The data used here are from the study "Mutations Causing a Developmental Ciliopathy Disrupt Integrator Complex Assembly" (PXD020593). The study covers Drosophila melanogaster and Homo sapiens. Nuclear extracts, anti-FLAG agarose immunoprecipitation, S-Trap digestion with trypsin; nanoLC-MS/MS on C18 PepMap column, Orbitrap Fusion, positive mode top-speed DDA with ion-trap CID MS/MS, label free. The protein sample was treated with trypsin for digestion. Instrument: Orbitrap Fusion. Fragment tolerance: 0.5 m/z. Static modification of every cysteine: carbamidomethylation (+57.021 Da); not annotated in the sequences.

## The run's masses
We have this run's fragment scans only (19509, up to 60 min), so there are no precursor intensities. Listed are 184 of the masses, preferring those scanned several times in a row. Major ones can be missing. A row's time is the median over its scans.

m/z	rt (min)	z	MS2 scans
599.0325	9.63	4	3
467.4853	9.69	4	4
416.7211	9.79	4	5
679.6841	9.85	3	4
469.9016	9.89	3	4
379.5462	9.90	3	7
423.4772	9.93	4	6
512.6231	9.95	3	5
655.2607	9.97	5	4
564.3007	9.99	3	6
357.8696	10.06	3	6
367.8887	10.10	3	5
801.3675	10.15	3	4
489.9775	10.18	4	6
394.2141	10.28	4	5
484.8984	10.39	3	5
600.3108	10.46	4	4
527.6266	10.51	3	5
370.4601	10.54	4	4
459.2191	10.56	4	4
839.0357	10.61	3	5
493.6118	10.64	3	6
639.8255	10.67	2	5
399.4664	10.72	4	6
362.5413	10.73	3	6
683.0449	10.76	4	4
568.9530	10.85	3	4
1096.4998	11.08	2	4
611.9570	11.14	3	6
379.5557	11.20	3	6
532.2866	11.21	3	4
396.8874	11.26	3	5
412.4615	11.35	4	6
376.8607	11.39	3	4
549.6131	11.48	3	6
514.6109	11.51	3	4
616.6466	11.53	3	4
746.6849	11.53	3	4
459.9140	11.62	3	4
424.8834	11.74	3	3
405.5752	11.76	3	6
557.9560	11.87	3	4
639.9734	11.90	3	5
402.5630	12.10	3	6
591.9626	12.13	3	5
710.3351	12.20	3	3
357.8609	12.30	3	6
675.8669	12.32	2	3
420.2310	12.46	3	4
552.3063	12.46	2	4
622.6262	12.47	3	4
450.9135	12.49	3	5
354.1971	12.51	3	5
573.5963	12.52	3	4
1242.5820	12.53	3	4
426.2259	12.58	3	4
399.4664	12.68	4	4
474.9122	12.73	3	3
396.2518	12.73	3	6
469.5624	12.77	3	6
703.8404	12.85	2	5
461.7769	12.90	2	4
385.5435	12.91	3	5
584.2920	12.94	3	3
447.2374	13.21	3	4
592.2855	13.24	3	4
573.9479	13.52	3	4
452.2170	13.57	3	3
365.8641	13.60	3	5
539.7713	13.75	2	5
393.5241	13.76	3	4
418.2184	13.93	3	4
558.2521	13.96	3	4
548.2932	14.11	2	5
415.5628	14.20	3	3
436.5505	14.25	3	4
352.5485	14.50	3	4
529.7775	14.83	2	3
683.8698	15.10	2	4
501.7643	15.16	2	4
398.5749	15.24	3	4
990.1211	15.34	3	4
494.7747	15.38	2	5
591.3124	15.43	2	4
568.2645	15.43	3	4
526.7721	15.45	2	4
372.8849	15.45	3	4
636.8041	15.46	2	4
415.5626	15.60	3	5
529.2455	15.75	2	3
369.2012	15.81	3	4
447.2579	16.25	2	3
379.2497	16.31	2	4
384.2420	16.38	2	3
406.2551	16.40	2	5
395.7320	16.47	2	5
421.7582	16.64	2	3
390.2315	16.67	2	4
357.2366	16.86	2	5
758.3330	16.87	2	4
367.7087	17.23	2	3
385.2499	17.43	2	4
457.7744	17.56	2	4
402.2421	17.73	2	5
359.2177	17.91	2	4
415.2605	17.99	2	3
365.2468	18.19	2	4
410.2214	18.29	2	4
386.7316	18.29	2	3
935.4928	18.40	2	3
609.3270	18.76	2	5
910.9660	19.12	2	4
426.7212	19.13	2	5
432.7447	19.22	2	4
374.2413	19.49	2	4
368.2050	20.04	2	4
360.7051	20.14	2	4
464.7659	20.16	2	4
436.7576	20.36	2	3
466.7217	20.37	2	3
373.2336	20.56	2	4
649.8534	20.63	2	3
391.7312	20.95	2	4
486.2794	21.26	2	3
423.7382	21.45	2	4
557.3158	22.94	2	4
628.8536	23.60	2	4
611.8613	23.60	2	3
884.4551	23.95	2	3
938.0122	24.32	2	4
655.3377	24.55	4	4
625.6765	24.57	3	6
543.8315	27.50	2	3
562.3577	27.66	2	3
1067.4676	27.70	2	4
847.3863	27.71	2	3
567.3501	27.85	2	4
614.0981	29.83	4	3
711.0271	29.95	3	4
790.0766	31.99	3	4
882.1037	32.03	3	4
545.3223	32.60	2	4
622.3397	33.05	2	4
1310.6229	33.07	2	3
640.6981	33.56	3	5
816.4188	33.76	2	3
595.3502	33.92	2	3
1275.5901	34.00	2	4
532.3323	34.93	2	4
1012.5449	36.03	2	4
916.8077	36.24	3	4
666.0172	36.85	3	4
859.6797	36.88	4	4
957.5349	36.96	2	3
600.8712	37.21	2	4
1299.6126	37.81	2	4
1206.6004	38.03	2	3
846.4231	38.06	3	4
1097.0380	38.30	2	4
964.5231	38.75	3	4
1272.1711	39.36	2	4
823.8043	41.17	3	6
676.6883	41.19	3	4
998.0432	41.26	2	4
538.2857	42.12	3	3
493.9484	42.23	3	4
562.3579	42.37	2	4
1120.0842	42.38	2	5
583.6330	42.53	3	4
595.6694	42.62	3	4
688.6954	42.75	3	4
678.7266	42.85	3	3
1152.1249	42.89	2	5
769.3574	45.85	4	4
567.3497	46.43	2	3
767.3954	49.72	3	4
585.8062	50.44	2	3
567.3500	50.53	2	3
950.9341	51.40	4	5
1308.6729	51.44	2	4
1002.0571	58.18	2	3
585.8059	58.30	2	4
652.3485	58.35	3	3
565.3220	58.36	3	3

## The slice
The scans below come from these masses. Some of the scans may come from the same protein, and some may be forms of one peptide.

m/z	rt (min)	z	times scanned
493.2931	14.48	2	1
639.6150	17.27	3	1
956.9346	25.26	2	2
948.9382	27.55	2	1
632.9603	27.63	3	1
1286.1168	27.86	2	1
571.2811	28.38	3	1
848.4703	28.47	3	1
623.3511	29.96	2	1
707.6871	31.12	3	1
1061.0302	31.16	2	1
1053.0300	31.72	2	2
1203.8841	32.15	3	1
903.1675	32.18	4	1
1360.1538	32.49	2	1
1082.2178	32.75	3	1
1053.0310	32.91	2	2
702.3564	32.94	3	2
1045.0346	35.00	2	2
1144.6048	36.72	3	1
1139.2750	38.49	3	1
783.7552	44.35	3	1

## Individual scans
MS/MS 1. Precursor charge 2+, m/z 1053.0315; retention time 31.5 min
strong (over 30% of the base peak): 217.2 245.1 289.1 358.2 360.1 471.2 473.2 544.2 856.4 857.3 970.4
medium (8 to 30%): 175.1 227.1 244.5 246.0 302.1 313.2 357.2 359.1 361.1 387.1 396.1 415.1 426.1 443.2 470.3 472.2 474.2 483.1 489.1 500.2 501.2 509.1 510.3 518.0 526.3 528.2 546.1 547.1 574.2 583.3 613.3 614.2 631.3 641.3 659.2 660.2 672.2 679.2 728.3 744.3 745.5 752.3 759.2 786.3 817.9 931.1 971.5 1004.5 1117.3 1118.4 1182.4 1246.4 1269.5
Labelled peaks:
- y1, 175.1
- y2, 289.1
- y3, 360.1
- y4, 473.2
- y5, 544.2
- y6, 672.2
- y7, 759.2
- y8, 856.4
- y9, 970.4
- y11, 1246.4
- y14++, 752.3
- y15++, 817.9
- y17++, 931.1
- b2, 245.1
- b3, 358.2
- b4, 471.2
- b6, 659.2
- y5-H2O, 526.3
- b6-H2O, 641.3
- a2, 217.2
- a4, 443.2
- a5, 574.2
- a6, 631.3
- a7, 744.3
- y10 or b10-H2O, 1117.3
- b3 M+1, 359.1
- y3 M+1, 361.1
- b4 M+1, 472.2
- y4 M+1, 474.2
- b6 M+1, 660.2
- y8 M+1, 857.3
- y9 M+1, 971.5
Candidates: {"LMLLMGLSEM(ox)NPSQALANR": "98%"}
From: Integrator complex subunit 2 (IntS2, Q9VX31, Drosophila melanogaster)

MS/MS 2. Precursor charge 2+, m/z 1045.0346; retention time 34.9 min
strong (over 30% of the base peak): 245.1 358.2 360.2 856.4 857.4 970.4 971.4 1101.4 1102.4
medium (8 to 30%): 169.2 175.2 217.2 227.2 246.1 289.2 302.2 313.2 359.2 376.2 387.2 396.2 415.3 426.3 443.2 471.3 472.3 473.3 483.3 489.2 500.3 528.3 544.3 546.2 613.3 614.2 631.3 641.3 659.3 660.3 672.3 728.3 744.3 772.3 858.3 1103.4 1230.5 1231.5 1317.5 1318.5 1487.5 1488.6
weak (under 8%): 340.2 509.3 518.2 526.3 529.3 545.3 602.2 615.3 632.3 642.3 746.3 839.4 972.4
Compared with scan 1, the neutral mass is about 15.99 Da lighter. Recurring here: scan 1's y1, y2, y3, y4, y5, y6, y8 and y9. Moved by the same mass: that scan's y11 to 1230.5.
Labelled peaks:
- y1, 175.2
- y2, 289.2
- y3, 360.2
- y4, 473.3
- y5, 544.3
- y6, 672.3
- y8, 856.4
- y9, 970.4
- y10, 1101.4
- y11, 1230.5
- y12, 1317.5
- b2, 245.1
- b3, 358.2
- b4, 471.3
- b5, 602.2
- b6, 659.3
- b7, 772.3
- y5-H2O, 526.3
- y8-NH3, 839.4
- b3-H2O, 340.2
- b6-H2O, 641.3
- a2, 217.2
- a4, 443.2
- a6, 631.3
- y14++ or a7, 744.3
- b3 M+1, 359.2
- b4 M+1, 472.3
- y5 M+1, 545.3
- b6 M+1, 660.3
- y8 M+1, 857.4
- y9 M+1, 971.4
- y10 M+1, 1102.4
- y11 M+1, 1231.5
- y12 M+1, 1318.5
Candidates: {"LMLLMGLSEMNPSQALANR": "99%"}
From: Integrator complex subunit 2 (IntS2, Q9VX31, Drosophila melanogaster)

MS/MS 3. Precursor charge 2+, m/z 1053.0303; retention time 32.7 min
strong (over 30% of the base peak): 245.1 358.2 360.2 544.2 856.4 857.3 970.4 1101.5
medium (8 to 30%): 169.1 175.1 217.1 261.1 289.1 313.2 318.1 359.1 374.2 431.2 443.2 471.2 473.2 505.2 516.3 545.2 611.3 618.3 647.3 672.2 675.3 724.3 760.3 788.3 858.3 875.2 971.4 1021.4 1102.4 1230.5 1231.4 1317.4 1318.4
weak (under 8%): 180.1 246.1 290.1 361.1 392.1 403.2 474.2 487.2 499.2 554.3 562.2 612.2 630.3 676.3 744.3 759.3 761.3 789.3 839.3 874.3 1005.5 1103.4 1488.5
Same precursor as scan 1. A modification may sit on another residue here, which would move the fragments between the two sites. The peaks in common include scan 1's y2, y3, y4, y5, y6, y7, y8 and y9.
Labelled peaks:
- y1, 175.1
- y2, 289.1
- y3, 360.2
- y4, 473.2
- y5, 544.2
- y6, 672.2
- y7, 759.3
- y8, 856.4
- y9, 970.4
- y10, 1101.5
- y11, 1230.5
- y14++, 744.3
- y16++, 874.3
- b2, 245.1
- b3, 358.2
- b4, 471.2
- b5, 618.3
- b6, 675.3
- b7, 788.3
- y8-NH3, 839.3
- a2, 217.1
- a4, 443.2
- a6, 647.3
- a7, 760.3
- b3 M+1, 359.1
- y3 M+1, 361.1
- y4 M+1, 474.2
- y5 M+1, 545.2
- b6 M+1, 676.3
- b7 M+1, 789.3
- y8 M+1, 857.3
- y9 M+1, 971.4
- y10 M+1, 1102.4
- y11 M+1, 1231.4
Candidates: {"LMLLM(ox)GLSEMNPSQALANR": "95%"}
From: Integrator complex subunit 2 (IntS2, Q9VX31, Drosophila melanogaster)

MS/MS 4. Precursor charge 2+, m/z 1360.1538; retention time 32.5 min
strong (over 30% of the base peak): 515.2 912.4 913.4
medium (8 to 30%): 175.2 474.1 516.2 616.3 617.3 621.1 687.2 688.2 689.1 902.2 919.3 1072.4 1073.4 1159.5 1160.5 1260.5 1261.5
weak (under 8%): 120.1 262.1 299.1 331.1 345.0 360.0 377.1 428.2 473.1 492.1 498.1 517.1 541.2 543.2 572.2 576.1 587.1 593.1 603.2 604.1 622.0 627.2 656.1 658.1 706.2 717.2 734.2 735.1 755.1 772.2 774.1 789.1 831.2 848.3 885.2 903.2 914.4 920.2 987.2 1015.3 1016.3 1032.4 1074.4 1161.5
Labelled peaks:
- y1, 175.2
- y3, 331.1
- y5, 515.2
- y6, 616.3
- y7, 687.2
- y9, 912.4
- y10, 1072.4
- y11, 1159.5
- y12, 1260.5
- b2, 262.1
- b3, 377.1
- b4, 492.1
- b5, 621.1
- b6, 734.2
- b7, 848.3
- b8, 919.3
- b9, 1032.4
- y5-NH3, 498.1
- b3-NH3, 360.0
- b4-H2O, 474.1
- b5-H2O, 603.2
- b5-NH3, 604.1
- b6-NH3, 717.2
- b7-NH3, 831.2
- b8-NH3, 902.2
- b9-NH3, 1015.3
- a5, 593.1
- a6, 706.2
- y5 M+1, 516.2
- y6 M+1, 617.3
- b5 M+1, 622.0
- y7 M+1, 688.2
- b8-NH3 M+1, 903.2
- y9 M+1, 913.4
- b8 M+1, 920.2
- y10 M+1, 1073.4
- y11 M+1, 1160.5
- y12 M+1, 1261.5
Candidates: {"FNDDEINALSQLVTSCPQATPSGVR": "99%"}
From: Integrator complex subunit 2 (IntS2, Q9VX31, Drosophila melanogaster)

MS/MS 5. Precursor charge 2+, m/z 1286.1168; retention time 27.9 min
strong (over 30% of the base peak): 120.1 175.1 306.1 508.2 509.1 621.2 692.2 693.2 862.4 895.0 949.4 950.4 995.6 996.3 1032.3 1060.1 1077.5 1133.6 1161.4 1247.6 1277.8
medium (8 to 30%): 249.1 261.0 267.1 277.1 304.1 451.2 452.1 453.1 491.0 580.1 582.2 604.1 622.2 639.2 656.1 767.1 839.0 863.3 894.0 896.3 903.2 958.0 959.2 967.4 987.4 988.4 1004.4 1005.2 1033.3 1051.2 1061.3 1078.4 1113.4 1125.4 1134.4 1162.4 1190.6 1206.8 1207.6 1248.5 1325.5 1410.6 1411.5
Labelled peaks:
- y1, 175.1
- y2, 304.1
- y3, 451.2
- y4, 508.2
- y5, 621.2
- y6, 692.2
- y8, 862.4
- y9, 949.4
- y10, 1077.5
- y11, 1190.6
- y12, 1247.6
- y13, 1410.6
- y15++, 839.0
- y18++, 995.6
- y19++, 1060.1
- y20++, 1133.6
- b3, 306.1
- b4, 453.1
- b5, 582.2
- b6, 639.2
- b7, 767.1
- b9, 1032.3
- b10, 1161.4
- y4-NH3, 491.0
- y5-NH3, 604.1
- y16-H2O++, 894.0
- y17-H2O++, 958.0
- a9, 1004.4
- imm(F), 120.1
- y4 M+1, 509.1
- y5 M+1, 622.2
- y6 M+1, 693.2
- y9 M+1, 950.4
- b9 M+1, 1033.3
- y10 M+1, 1078.4
- b10 M+1, 1162.4
- y12 M+1, 1248.5
- y13 M+1, 1411.5
Candidates: {"SAFFEGQQHEYGLQSGIALGFER": "99%"}
From: Integrator complex subunit 2 (IntS2, Q9VX31, Drosophila melanogaster)

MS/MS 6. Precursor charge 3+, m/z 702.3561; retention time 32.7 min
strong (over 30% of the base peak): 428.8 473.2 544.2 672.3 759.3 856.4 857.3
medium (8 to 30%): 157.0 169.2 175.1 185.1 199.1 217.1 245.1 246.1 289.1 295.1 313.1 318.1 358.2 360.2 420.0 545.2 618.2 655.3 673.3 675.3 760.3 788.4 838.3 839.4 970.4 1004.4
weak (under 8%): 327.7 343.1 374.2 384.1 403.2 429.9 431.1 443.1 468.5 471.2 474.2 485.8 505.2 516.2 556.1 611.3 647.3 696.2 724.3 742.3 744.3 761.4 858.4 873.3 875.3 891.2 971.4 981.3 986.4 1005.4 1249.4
The same neutral mass as scan 3, at another charge and at about the same time. Shared peaks include scan 3's y3, y4, y5, y6, y7, y8, y9 and y14++.
Labelled peaks:
- y1, 175.1
- y2, 289.1
- y3, 360.2
- y4, 473.2
- y5, 544.2
- y6, 672.3
- y7, 759.3
- y8, 856.4
- y8++, 428.8
- y9, 970.4
- y9++, 485.8
- y14++, 744.3
- b2, 245.1
- b3, 358.2
- b4, 471.2
- b5, 618.2
- b6, 675.3
- b7, 788.4
- b8, 875.3
- b9, 1004.4
- b11, 1249.4
- b16++, 873.3
- y1-H2O, 157.0
- y3-NH3, 343.1
- y6-NH3, 655.3
- y7-NH3, 742.3
- y8-H2O, 838.3
- y8-NH3, 839.4
- b9-H2O, 986.4
- a2, 217.1
- a6, 647.3
- y4 M+1, 474.2
- y5 M+1, 545.2
- y6 M+1, 673.3
- y7 M+1, 760.3
- y8 M+1, 857.3
- y9 M+1, 971.4
- b9 M+1, 1005.4
Candidates: {"LMLLM(ox)GLSEMNPSQALANR": "99%"}
From: Integrator complex subunit 2 (IntS2, Q9VX31, Drosophila melanogaster)

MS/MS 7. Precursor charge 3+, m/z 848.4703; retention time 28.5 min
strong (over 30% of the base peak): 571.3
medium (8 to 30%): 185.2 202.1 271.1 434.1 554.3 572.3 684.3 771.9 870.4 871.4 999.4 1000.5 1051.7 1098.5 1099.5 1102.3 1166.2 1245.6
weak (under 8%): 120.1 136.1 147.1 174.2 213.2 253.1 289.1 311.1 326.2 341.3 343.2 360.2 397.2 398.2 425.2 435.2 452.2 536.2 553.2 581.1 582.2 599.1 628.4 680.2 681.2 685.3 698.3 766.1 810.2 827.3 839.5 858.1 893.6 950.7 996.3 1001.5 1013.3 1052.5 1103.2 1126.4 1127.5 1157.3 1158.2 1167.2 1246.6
Labelled peaks:
- y5, 571.3
- y6, 628.4
- y11, 1245.6
- y15++, 858.1
- y16++, 893.6
- y17++, 950.7
- y19++, 1051.7
- y20++, 1102.3
- y21++, 1166.2
- b2, 213.2
- b3, 341.3
- y2-NH3, 271.1
- y5-NH3, 554.3
- b4-NH3, 425.2
- a2, 185.2
- b14-H2O++ or y21-H2O+++, 771.9
- imm(F), 120.1
- y5 M+1, 572.3
- y11 M+1, 1246.6
Candidates: {"VIQTTTNAAELRDFNLQGAVLLR": "99%"}
From: Integrator complex subunit 2 (IntS2, Q9VX31, Drosophila melanogaster)

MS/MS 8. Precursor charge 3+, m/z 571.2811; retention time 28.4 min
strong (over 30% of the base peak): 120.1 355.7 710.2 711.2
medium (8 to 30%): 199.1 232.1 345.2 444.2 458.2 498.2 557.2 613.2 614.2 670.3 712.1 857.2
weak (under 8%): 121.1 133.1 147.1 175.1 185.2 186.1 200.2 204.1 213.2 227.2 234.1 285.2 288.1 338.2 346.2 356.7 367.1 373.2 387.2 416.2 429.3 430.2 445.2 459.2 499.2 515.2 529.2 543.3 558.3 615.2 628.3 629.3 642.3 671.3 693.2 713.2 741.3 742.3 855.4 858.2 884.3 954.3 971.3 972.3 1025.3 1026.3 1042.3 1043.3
Labelled peaks:
- y1, 175.1
- y2, 338.2
- y3, 498.2
- y4, 613.2
- y5, 710.2
- y5++, 355.7
- y6, 857.2
- y7, 971.3
- y8, 1042.3
- b2, 227.2
- b3, 387.2
- b4, 458.2
- b6, 670.3
- b7, 741.3
- b8, 855.4
- y5-NH3, 693.2
- y7-NH3, 954.3
- a2, 199.1
- a5, 543.3
- imm(F), 120.1
- b4 M+1, 459.2
- y3 M+1, 499.2
- y4 M+1, 614.2
- b6 M+1, 671.3
- y5 M+1, 711.2
- y6 M+1, 858.2
- y7 M+1, 972.3
- y8 M+1, 1043.3
Candidates: {"IICALVANFPDCYR": "99%"}
From: Integrator complex subunit 2 (IntS2, Q9VX31, Drosophila melanogaster)

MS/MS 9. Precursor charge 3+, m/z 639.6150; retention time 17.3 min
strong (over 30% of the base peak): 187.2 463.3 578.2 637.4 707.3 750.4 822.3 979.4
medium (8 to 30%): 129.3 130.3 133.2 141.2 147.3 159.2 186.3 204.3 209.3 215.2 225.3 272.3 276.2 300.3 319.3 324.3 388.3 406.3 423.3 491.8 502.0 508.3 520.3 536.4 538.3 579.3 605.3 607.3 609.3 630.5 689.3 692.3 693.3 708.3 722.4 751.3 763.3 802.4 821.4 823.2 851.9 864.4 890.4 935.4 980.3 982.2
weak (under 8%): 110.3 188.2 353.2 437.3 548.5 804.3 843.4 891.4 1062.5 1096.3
Labelled peaks:
- y1, 147.3
- y2, 204.3
- y4, 406.3
- y5, 463.3
- y6, 578.2
- y7, 707.3
- y8, 822.3
- y9, 982.2
- y9++, 491.8
- y10, 1096.3
- y15++, 802.4
- y16++, 851.9
- b2, 215.2
- b5, 538.3
- b6, 637.4
- b7, 750.4
- b8, 821.4
- b9, 935.4
- b10++, 548.5
- y7-H2O, 689.3
- y8-H2O, 804.3
- b5-H2O, 520.3
- a2, 187.2
- a6, 609.3
- a7, 722.4
- b6++ or y3, 319.3
- y6 M+1, 579.3
- y7 M+1, 708.3
- b7 M+1, 751.3
- y8 M+1, 823.2
Candidates: {"DVVSHVIANCDEDGSDGK": "99%"}
From: Integrator complex subunit 2 (IntS2, Q9VX31, Drosophila melanogaster)

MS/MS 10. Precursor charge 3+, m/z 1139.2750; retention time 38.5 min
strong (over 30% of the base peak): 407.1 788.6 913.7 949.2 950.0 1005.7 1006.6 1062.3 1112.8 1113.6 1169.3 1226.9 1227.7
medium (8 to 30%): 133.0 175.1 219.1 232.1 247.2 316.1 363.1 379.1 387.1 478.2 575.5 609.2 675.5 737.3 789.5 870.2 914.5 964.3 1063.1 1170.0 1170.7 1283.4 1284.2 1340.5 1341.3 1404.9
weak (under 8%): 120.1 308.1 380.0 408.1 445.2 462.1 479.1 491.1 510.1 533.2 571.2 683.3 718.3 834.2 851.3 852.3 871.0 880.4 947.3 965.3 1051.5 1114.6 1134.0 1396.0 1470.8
Labelled peaks:
- y1, 175.1
- y3, 387.1
- y5, 571.2
- y8, 880.4
- y10++, 575.5
- y12++, 675.5
- y14++, 788.6
- y15++, 870.2
- y16++, 913.7
- y17++, 949.2
- y18++, 1005.7
- y19++, 1062.3
- y20++, 1112.8
- y21++, 1169.3
- y22++, 1226.9
- y23++, 1283.4
- y24++, 1340.5
- b2, 247.2
- b3, 407.1
- b4, 478.2
- b5, 609.2
- b6, 737.3
- b7, 851.3
- b8, 964.3
- b20++, 1134.0
- b7-NH3, 834.2
- b8-NH3, 947.3
- a2, 219.1
- a3, 379.1
- imm(F), 120.1
- b3 M+1, 408.1
- b4 M+1, 479.1
- b8 M+1, 965.3
Candidates: {"VFCAMQNLDITLLASYPEAEIRPVLPSLVR": "99%"}
From: Integrator complex subunit 2 (IntS2, Q9VX31, Drosophila melanogaster)

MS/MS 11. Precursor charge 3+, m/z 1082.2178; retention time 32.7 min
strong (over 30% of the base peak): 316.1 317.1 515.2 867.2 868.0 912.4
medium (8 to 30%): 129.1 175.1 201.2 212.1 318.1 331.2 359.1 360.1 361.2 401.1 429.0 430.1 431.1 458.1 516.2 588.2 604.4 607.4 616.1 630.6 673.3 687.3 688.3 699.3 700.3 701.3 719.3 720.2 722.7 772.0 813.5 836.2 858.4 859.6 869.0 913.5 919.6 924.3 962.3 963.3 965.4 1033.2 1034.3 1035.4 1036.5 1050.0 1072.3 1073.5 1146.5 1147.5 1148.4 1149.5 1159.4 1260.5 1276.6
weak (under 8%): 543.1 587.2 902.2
Against scan 4, this peptide measures about 525.34 Da heavier. Recurring here: that scan's y3, y5, y6, y7, y9, y10, y11 and y12. Moved by the same mass: that scan's b3 to 902.2 (b9 here), b5 to 1146.5 (b11 here).
Labelled peaks:
- y1, 175.1
- y3, 331.2
- y5, 515.2
- y6, 616.1
- y7, 687.3
- y9, 912.4
- y10, 1072.3
- y11, 1159.4
- y12, 1260.5
- y20++, 1050.0
- b7, 673.3
- b9, 902.2
- b11, 1146.5
- b14++, 722.7
- y4-NH3, 401.1
- y9 M+1, 913.5
- y10 M+1, 1073.5
Candidates: {"GIGGLKFNDDEINALSQLVTSCPQATPSGVR": "90%"}
From: Integrator complex subunit 2 (IntS2, Q9VX31, Drosophila melanogaster)

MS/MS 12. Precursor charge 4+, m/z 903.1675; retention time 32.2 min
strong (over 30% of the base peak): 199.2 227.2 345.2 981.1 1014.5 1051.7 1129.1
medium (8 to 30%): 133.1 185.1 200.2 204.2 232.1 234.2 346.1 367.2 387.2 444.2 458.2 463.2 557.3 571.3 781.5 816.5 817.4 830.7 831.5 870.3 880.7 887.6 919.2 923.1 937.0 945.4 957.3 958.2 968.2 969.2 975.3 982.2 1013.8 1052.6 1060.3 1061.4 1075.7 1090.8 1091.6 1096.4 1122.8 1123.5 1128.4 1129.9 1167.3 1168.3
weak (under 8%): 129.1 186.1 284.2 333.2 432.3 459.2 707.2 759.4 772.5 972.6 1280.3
Compared with scan 9, the neutral mass is about 1692.82 Da heavier. Recurring here: scan 9's y2, y5, y7 and y10.
Labelled peaks:
- y2, 204.2
- y5, 463.2
- y5++, 232.1
- y7, 707.2
- y10, 1096.4
- y23+++, 870.3
- y24+++, 919.2
- y25+++, 957.3
- y26+++, 981.1
- y27+++, 1013.8
- y28+++, 1051.7
- b2, 227.2
- b3, 387.2
- b4, 458.2
- b5, 571.3
- y1-H2O, 129.1
- a2, 199.2
- b4 M+1, 459.2
Candidates: {"IICALVANFPDCYRDVVSHVIANCDEDGSDGK": "90%"}
From: Integrator complex subunit 2 (IntS2, Q9VX31, Drosophila melanogaster)

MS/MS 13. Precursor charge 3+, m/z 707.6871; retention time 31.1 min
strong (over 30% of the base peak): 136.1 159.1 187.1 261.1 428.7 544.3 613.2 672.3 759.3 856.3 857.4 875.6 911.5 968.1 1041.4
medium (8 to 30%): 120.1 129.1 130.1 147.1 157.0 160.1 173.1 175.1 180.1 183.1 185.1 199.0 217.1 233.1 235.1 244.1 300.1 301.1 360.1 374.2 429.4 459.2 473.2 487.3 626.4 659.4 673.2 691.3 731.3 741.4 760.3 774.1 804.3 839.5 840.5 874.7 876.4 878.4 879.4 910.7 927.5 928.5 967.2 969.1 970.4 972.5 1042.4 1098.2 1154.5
Relative to scan 1, the neutral mass is about 15.99 Da heavier. The peaks in common include that scan's y1, y3, y4, y5, y6, y7, y8 and y9. Moved by the same mass: that scan's b2 to 261.1, b3 to 374.2, b4 to 487.3.
Labelled peaks:
- y1, 175.1
- y3, 360.1
- y4, 473.2
- y5, 544.3
- y6, 672.3
- y7, 759.3
- y8, 856.3
- y8++, 428.7
- y9, 970.4
- y12++, 659.4
- y16++, 874.7
- b2, 261.1
- b3, 374.2
- b4, 487.3
- b6, 691.3
- b7, 804.3
- y1-H2O, 157.0
- y7-H2O, 741.4
- a2, 233.1
- a4, 459.2
- y7 M+1, 760.3
- y8 M+1, 857.4
Candidates: {"LM(ox)LLM(ox)GLSEMNPSQALANR": "95%"}
From: Integrator complex subunit 2 (IntS2, Q9VX31, Drosophila melanogaster)

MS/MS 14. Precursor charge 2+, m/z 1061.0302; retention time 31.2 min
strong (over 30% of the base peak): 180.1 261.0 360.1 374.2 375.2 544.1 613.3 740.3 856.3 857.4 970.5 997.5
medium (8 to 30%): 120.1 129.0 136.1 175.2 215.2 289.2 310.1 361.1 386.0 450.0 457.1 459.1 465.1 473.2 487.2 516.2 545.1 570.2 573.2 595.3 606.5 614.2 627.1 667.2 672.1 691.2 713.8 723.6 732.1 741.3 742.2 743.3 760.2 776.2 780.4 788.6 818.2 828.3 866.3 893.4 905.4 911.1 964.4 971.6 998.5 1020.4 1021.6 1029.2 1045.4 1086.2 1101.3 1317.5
Same neutral mass as scan 13, at another charge and at about the same time. Shared peaks include scan 13's b4, b6, y1, y3, y4, y5, y8 and y9.
Labelled peaks:
- y1, 175.2
- y2, 289.2
- y3, 360.1
- y4, 473.2
- y5, 544.1
- y8, 856.3
- y9, 970.5
- y12, 1317.5
- b2, 261.0
- b3, 374.2
- b4, 487.2
- b6, 691.2
- b9, 1020.4
- a4, 459.1
- y3 M+1, 361.1
- y5 M+1, 545.1
- y8 M+1, 857.4
- y9 M+1, 971.6
Candidates: {"LM(ox)LLM(ox)GLSEMNPSQALANR": "98%"}
From: Integrator complex subunit 2 (IntS2, Q9VX31, Drosophila melanogaster)

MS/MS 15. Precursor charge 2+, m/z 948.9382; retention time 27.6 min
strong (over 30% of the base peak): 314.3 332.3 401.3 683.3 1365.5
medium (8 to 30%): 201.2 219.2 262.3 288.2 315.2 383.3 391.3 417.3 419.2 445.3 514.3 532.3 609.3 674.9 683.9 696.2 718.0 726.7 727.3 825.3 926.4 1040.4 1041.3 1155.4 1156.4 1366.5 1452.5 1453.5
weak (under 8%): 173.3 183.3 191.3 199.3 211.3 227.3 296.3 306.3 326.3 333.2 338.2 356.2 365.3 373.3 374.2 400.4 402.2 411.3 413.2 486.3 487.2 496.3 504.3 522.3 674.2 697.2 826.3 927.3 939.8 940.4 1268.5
Labelled peaks:
- y2, 262.3
- y3, 391.3
- y4, 522.3
- y5, 609.3
- y6, 696.2
- y7, 825.3
- y8, 926.4
- y9, 1040.4
- y10, 1155.4
- y11, 1268.5
- y12, 1365.5
- y12++, 683.3
- y13, 1452.5
- y13++, 726.7
- b2, 219.2
- b3, 332.3
- b4, 445.3
- b5, 532.3
- y3-H2O, 373.3
- y3-NH3, 374.2
- y13-H2O++, 718.0
- b3-H2O, 314.3
- b5-H2O, 514.3
- a4, 417.3
- y6 M+1, 697.2
- y7 M+1, 826.3
- y8 M+1, 927.3
- y9 M+1, 1041.3
- y10 M+1, 1156.4
- y12 M+1, 1366.5
- y13 M+1, 1453.5
Candidates: {"MSLLSPLDNTESSMESR": "99%"}
From: Integrator complex subunit 2 (IntS2, Q9VX31, Drosophila melanogaster)

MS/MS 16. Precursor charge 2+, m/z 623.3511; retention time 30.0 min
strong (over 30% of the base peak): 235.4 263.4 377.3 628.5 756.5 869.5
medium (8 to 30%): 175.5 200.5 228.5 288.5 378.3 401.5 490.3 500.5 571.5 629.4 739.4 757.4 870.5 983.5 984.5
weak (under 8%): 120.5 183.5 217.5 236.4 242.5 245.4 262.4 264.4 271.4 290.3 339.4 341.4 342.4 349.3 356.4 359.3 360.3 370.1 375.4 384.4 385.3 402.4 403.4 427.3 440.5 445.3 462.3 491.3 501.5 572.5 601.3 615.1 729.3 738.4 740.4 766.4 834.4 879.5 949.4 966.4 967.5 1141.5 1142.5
Labelled peaks:
- y1, 175.5
- y2, 288.5
- y3, 401.5
- y4, 500.5
- y5, 571.5
- y6, 628.5
- y7, 756.5
- y8, 869.5
- y9, 983.5
- b2, 263.4
- b3, 377.3
- b4, 490.3
- y2-NH3, 271.4
- y3-NH3, 384.4
- y7-NH3, 739.4
- b3-H2O, 359.3
- b5-NH3, 601.3
- a2, 235.4
- a3, 349.3
- a4, 462.3
- b3 M+1, 378.3
- y3 M+1, 402.4
- b4 M+1, 491.3
- y4 M+1, 501.5
- y5 M+1, 572.5
- y6 M+1, 629.4
- y7-NH3 M+1, 740.4
- y7 M+1, 757.4
- y8 M+1, 870.5
- y9 M+1, 984.5
Candidates: {"DFNLQGAVLLR": "99%"}
From: Integrator complex subunit 2 (IntS2, Q9VX31, Drosophila melanogaster)

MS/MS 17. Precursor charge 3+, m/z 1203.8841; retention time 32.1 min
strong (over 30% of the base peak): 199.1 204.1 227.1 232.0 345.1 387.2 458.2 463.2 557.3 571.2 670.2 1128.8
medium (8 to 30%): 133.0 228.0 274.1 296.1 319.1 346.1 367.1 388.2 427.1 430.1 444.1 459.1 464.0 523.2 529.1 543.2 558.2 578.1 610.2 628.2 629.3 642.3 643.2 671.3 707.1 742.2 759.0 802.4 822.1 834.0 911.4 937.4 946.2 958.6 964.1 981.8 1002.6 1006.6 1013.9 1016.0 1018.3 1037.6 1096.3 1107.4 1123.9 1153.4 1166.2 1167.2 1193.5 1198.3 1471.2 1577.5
The same neutral mass as scan 12, at another charge and at about the same time. The peaks in common include scan 12's b4, b5, y2, y5, y5++, y7, y10 and y27+++.
Labelled peaks:
- y2, 204.1
- y3, 319.1
- y5, 463.2
- y5++, 232.0
- y6, 578.1
- y7, 707.1
- y8, 822.1
- y10, 1096.3
- y11, 1167.2
- y14++, 759.0
- y15++, 802.4
- y27+++, 1013.9
- y30+++, 1128.8
- b2, 227.1
- b3, 387.2
- b4, 458.2
- b5, 571.2
- b6, 670.2
- b9, 1002.6
- a2, 199.1
- b4 M+1, 459.1
- y5 M+1, 464.0
- b6 M+1, 671.3
Candidates: {"IICALVANFPDCYRDVVSHVIANCDEDGSDGK": "99%"}
From: Integrator complex subunit 2 (IntS2, Q9VX31, Drosophila melanogaster)

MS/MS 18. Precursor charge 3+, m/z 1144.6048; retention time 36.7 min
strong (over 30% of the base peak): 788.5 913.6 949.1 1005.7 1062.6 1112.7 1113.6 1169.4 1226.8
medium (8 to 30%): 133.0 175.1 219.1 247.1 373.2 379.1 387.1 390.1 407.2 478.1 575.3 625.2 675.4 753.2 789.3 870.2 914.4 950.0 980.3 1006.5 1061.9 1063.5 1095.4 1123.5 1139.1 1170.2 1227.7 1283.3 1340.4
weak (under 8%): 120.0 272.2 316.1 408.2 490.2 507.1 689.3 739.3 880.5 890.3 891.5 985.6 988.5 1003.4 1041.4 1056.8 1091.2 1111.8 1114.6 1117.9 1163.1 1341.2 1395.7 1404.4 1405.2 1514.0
Relative to scan 10, this peptide measures about 15.99 Da heavier. Recurring here: scan 10's y17++, y18++, y19++, y20++, y21++, y22++, y23++ and y24++. Shifted by that mass: that scan's b5 to 625.2, b6 to 753.2, b8 to 980.3.
Labelled peaks:
- y1, 175.1
- y3, 387.1
- y8, 880.5
- y10++, 575.3
- y12++, 675.4
- y14++, 788.5
- y15++, 870.2
- y16++, 913.6
- y17++, 949.1
- y18++, 1005.7
- y19++, 1061.9
- y20++, 1112.7
- y21++, 1169.4
- y22++, 1226.8
- y23++, 1283.3
- y24++, 1340.4
- y25++, 1404.4
- y26+++, 985.6
- y29+++, 1111.8
- b2, 247.1
- b3, 407.2
- b4, 478.1
- b5, 625.2
- b6, 753.2
- b8, 980.3
- b9, 1095.4
- a2, 219.1
- a3, 379.1
- imm(F), 120.0
- b3 M+1, 408.2
Candidates: {"VFCAM(ox)QNLDITLLASYPEAEIRPVLPSLVR": "99%"}
From: Integrator complex subunit 2 (IntS2, Q9VX31, Drosophila melanogaster)

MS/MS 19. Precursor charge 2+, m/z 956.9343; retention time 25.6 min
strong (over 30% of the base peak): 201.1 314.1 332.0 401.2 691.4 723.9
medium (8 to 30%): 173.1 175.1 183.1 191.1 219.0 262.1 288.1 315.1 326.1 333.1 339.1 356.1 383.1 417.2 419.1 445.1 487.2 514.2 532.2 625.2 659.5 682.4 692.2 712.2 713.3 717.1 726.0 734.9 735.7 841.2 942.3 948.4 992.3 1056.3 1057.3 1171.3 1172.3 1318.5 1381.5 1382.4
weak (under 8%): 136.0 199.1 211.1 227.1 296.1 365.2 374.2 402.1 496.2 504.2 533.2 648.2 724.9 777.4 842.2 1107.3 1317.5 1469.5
Relative to scan 15, this peptide measures about 15.99 Da heavier. The peaks in common include that scan's b2, b3, b4, b5 and y2. Shifted by that mass: that scan's y5 to 625.2, y6 to 712.2, y7 to 841.2, y8 to 942.3, y9 to 1056.3.
Labelled peaks:
- y1, 175.1
- y2, 262.1
- y5, 625.2
- y6, 712.2
- y7, 841.2
- y8, 942.3
- y9, 1056.3
- y10, 1171.3
- y12, 1381.5
- y12++, 691.4
- y13++, 734.9
- b2, 219.0
- b3, 332.0
- b4, 445.1
- b5, 532.2
- y3-NH3, 374.2
- y12-H2O++, 682.4
- b2-H2O, 201.1
- b3-H2O, 314.1
- b5-H2O, 514.2
- a2, 191.1
- a4, 417.2
- a5, 504.2
- y6 M+1, 713.3
- y7 M+1, 842.2
- y9 M+1, 1057.3
- y10 M+1, 1172.3
- y12 M+1, 1382.4
Candidates: {"MSLLSPLDNTESSM(ox)ESR": "99%"}
From: Integrator complex subunit 2 (IntS2, Q9VX31, Drosophila melanogaster)

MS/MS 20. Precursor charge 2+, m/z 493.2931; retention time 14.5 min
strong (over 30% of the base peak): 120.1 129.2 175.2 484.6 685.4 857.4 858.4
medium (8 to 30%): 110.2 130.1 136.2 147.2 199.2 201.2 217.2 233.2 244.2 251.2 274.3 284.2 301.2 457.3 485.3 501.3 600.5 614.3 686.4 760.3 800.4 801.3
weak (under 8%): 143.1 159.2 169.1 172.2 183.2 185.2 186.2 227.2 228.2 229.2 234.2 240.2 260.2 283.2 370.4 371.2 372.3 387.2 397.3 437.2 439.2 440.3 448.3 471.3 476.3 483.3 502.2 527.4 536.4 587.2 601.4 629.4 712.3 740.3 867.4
Labelled peaks:
- y1, 175.2
- y2, 274.3
- y3, 387.2
- y4, 501.3
- y4++, 251.2
- y5, 614.3
- y6, 685.4
- y7, 800.4
- y8, 857.4
- b2, 186.2
- b3, 301.2
- b4, 372.3
- b5, 485.3
- b7, 712.3
- b2-NH3, 169.1
- b3-H2O, 283.2
- b3-NH3, 284.2
- parent-H2O++, 484.6
- y4 M+1, 502.2
- y6 M+1, 686.4
- y7 M+1, 801.3
- y8 M+1, 858.4
Candidates: {"KGDALNLVR": "99%"}
From: Integrator complex subunit 2 (IntS2, Q9VX31, Drosophila melanogaster)

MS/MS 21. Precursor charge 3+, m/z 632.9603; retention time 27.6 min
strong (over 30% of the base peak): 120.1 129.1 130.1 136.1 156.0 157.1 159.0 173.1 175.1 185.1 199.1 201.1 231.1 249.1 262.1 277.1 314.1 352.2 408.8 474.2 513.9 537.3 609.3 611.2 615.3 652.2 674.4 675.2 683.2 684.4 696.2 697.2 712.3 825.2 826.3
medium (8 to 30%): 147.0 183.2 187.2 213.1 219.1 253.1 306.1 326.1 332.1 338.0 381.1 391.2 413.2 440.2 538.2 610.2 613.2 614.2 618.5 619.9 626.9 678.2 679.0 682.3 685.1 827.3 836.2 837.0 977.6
The same neutral mass as scan 15, in a different charge state and at about the same time. The peaks in common include that scan's b2, b3, y2, y3, y5, y6, y7 and y12++.
Labelled peaks:
- y1, 175.1
- y2, 262.1
- y3, 391.2
- y5, 609.3
- y6, 696.2
- y7, 825.2
- y7++, 413.2
- y12++, 683.2
- b2, 219.1
- b3, 332.1
- y1-H2O, 157.1
- y6-H2O, 678.2
- y6 M+1, 697.2
Candidates: {"MSLLSPLDNTESSMESR": "99%"}
From: Integrator complex subunit 2 (IntS2, Q9VX31, Drosophila melanogaster)

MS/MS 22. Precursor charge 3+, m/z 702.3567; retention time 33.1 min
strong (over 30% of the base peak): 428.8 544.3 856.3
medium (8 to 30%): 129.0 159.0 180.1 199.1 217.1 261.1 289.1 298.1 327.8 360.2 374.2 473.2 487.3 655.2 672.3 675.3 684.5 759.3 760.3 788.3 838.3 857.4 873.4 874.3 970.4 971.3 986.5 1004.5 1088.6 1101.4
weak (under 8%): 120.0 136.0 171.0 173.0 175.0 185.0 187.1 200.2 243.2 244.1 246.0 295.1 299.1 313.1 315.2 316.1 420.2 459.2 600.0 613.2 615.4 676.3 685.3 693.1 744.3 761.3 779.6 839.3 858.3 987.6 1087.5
The same neutral mass as scan 1, at another charge, but 2 min later. A modification may sit on another residue here, which would move the fragments between the two sites. The peaks in common include that scan's y2, y3, y4, y5, y6, y7, y8 and y9.
Labelled peaks:
- y1, 175.0
- y2, 289.1
- y3, 360.2
- y4, 473.2
- y5, 544.3
- y6, 672.3
- y7, 759.3
- y8, 856.3
- y8++, 428.8
- y9, 970.4
- y10, 1101.4
- y14++, 744.3
- b2, 261.1
- b3, 374.2
- b4, 487.3
- b6, 675.3
- b7, 788.3
- b9, 1004.5
- b16++, 873.4
- y8-H2O, 838.3
- b9-H2O, 986.5
- a4, 459.2
- b6 M+1, 676.3
- y7 M+1, 760.3
- y9 M+1, 971.3
- b9-H2O M+1, 987.6
Candidates: {"LM(ox)LLMGLSEMNPSQALANR": "99%"}
From: Integrator complex subunit 2 (IntS2, Q9VX31, Drosophila melanogaster)

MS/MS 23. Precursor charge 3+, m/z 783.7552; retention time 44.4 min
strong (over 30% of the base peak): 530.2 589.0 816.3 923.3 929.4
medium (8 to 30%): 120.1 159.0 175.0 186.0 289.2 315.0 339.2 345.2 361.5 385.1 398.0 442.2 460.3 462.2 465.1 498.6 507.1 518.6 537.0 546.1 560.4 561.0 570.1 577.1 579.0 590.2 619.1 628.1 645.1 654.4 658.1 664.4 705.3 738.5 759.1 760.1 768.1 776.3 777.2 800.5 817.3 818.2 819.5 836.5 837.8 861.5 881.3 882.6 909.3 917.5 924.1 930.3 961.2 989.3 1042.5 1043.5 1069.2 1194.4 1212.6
Labelled peaks:
- y1, 175.0
- y4, 530.2
- y7, 816.3
- y8, 929.4
- y8++, 465.1
- y9, 1042.5
- y11, 1212.6
- b6, 705.3
- b7, 776.3
- b8, 923.3
- b8++, 462.2
- b12++, 654.4
- y3-NH3, 385.1
- b10-H2O++, 560.4
- b11-H2O++, 589.0
- imm(F), 120.1
- y7 M+1, 817.3
- b8 M+1, 924.1
- y8 M+1, 930.3
Candidates: {"HPEDLIAFLTGLLLGNDQNLR": "99%"}
From: Integrator complex subunit 2 (IntS2, Q9VX31, Drosophila melanogaster)

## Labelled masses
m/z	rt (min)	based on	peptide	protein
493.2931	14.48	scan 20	KGDALNLVR	IntS2
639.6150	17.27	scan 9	DVVSHVIANCDEDGSDGK	IntS2
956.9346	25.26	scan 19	MSLLSPLDNTESSM(ox)ESR	IntS2
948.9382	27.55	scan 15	MSLLSPLDNTESSMESR	IntS2
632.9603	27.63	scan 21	MSLLSPLDNTESSMESR	IntS2
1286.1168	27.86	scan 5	SAFFEGQQHEYGLQSGIALGFER	IntS2
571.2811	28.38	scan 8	IICALVANFPDCYR	IntS2
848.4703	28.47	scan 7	VIQTTTNAAELRDFNLQGAVLLR	IntS2
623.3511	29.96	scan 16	DFNLQGAVLLR	IntS2
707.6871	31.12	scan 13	LM(ox)LLM(ox)GLSEMNPSQALANR	IntS2
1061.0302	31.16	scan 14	LM(ox)LLM(ox)GLSEMNPSQALANR	IntS2
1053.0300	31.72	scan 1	LMLLMGLSEM(ox)NPSQALANR	IntS2
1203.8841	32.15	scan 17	IICALVANFPDCYRDVVSHVIANCDEDGSDGK	IntS2
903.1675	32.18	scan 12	IICALVANFPDCYRDVVSHVIANCDEDGSDGK	IntS2
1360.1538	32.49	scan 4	FNDDEINALSQLVTSCPQATPSGVR	IntS2
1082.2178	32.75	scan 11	GIGGLKFNDDEINALSQLVTSCPQATPSGVR	IntS2
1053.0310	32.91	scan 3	LMLLM(ox)GLSEMNPSQALANR	IntS2
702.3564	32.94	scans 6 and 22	LM(ox)LLMGLSEMNPSQALANR	IntS2
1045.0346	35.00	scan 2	LMLLMGLSEMNPSQALANR	IntS2
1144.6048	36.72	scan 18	VFCAM(ox)QNLDITLLASYPEAEIRPVLPSLVR	IntS2
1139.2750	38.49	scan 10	VFCAMQNLDITLLASYPEAEIRPVLPSLVR	IntS2
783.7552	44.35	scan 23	HPEDLIAFLTGLLLGNDQNLR	IntS2

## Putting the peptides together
- Scans 1, 2, 3, 4, 5, 6, 7, 8, 9, 10, 11, 12, 13, 14, 15, 16, 17, 18, 19, 20, 21, 22 and 23: 13 peptides of Integrator complex subunit 2 (IntS2, Q9VX31, Drosophila melanogaster). These scans cover residues 12-58, 99-121, 196-227, 230-248, 268-288, 302-310, 317-339 and 346-376 of its 1105 residues.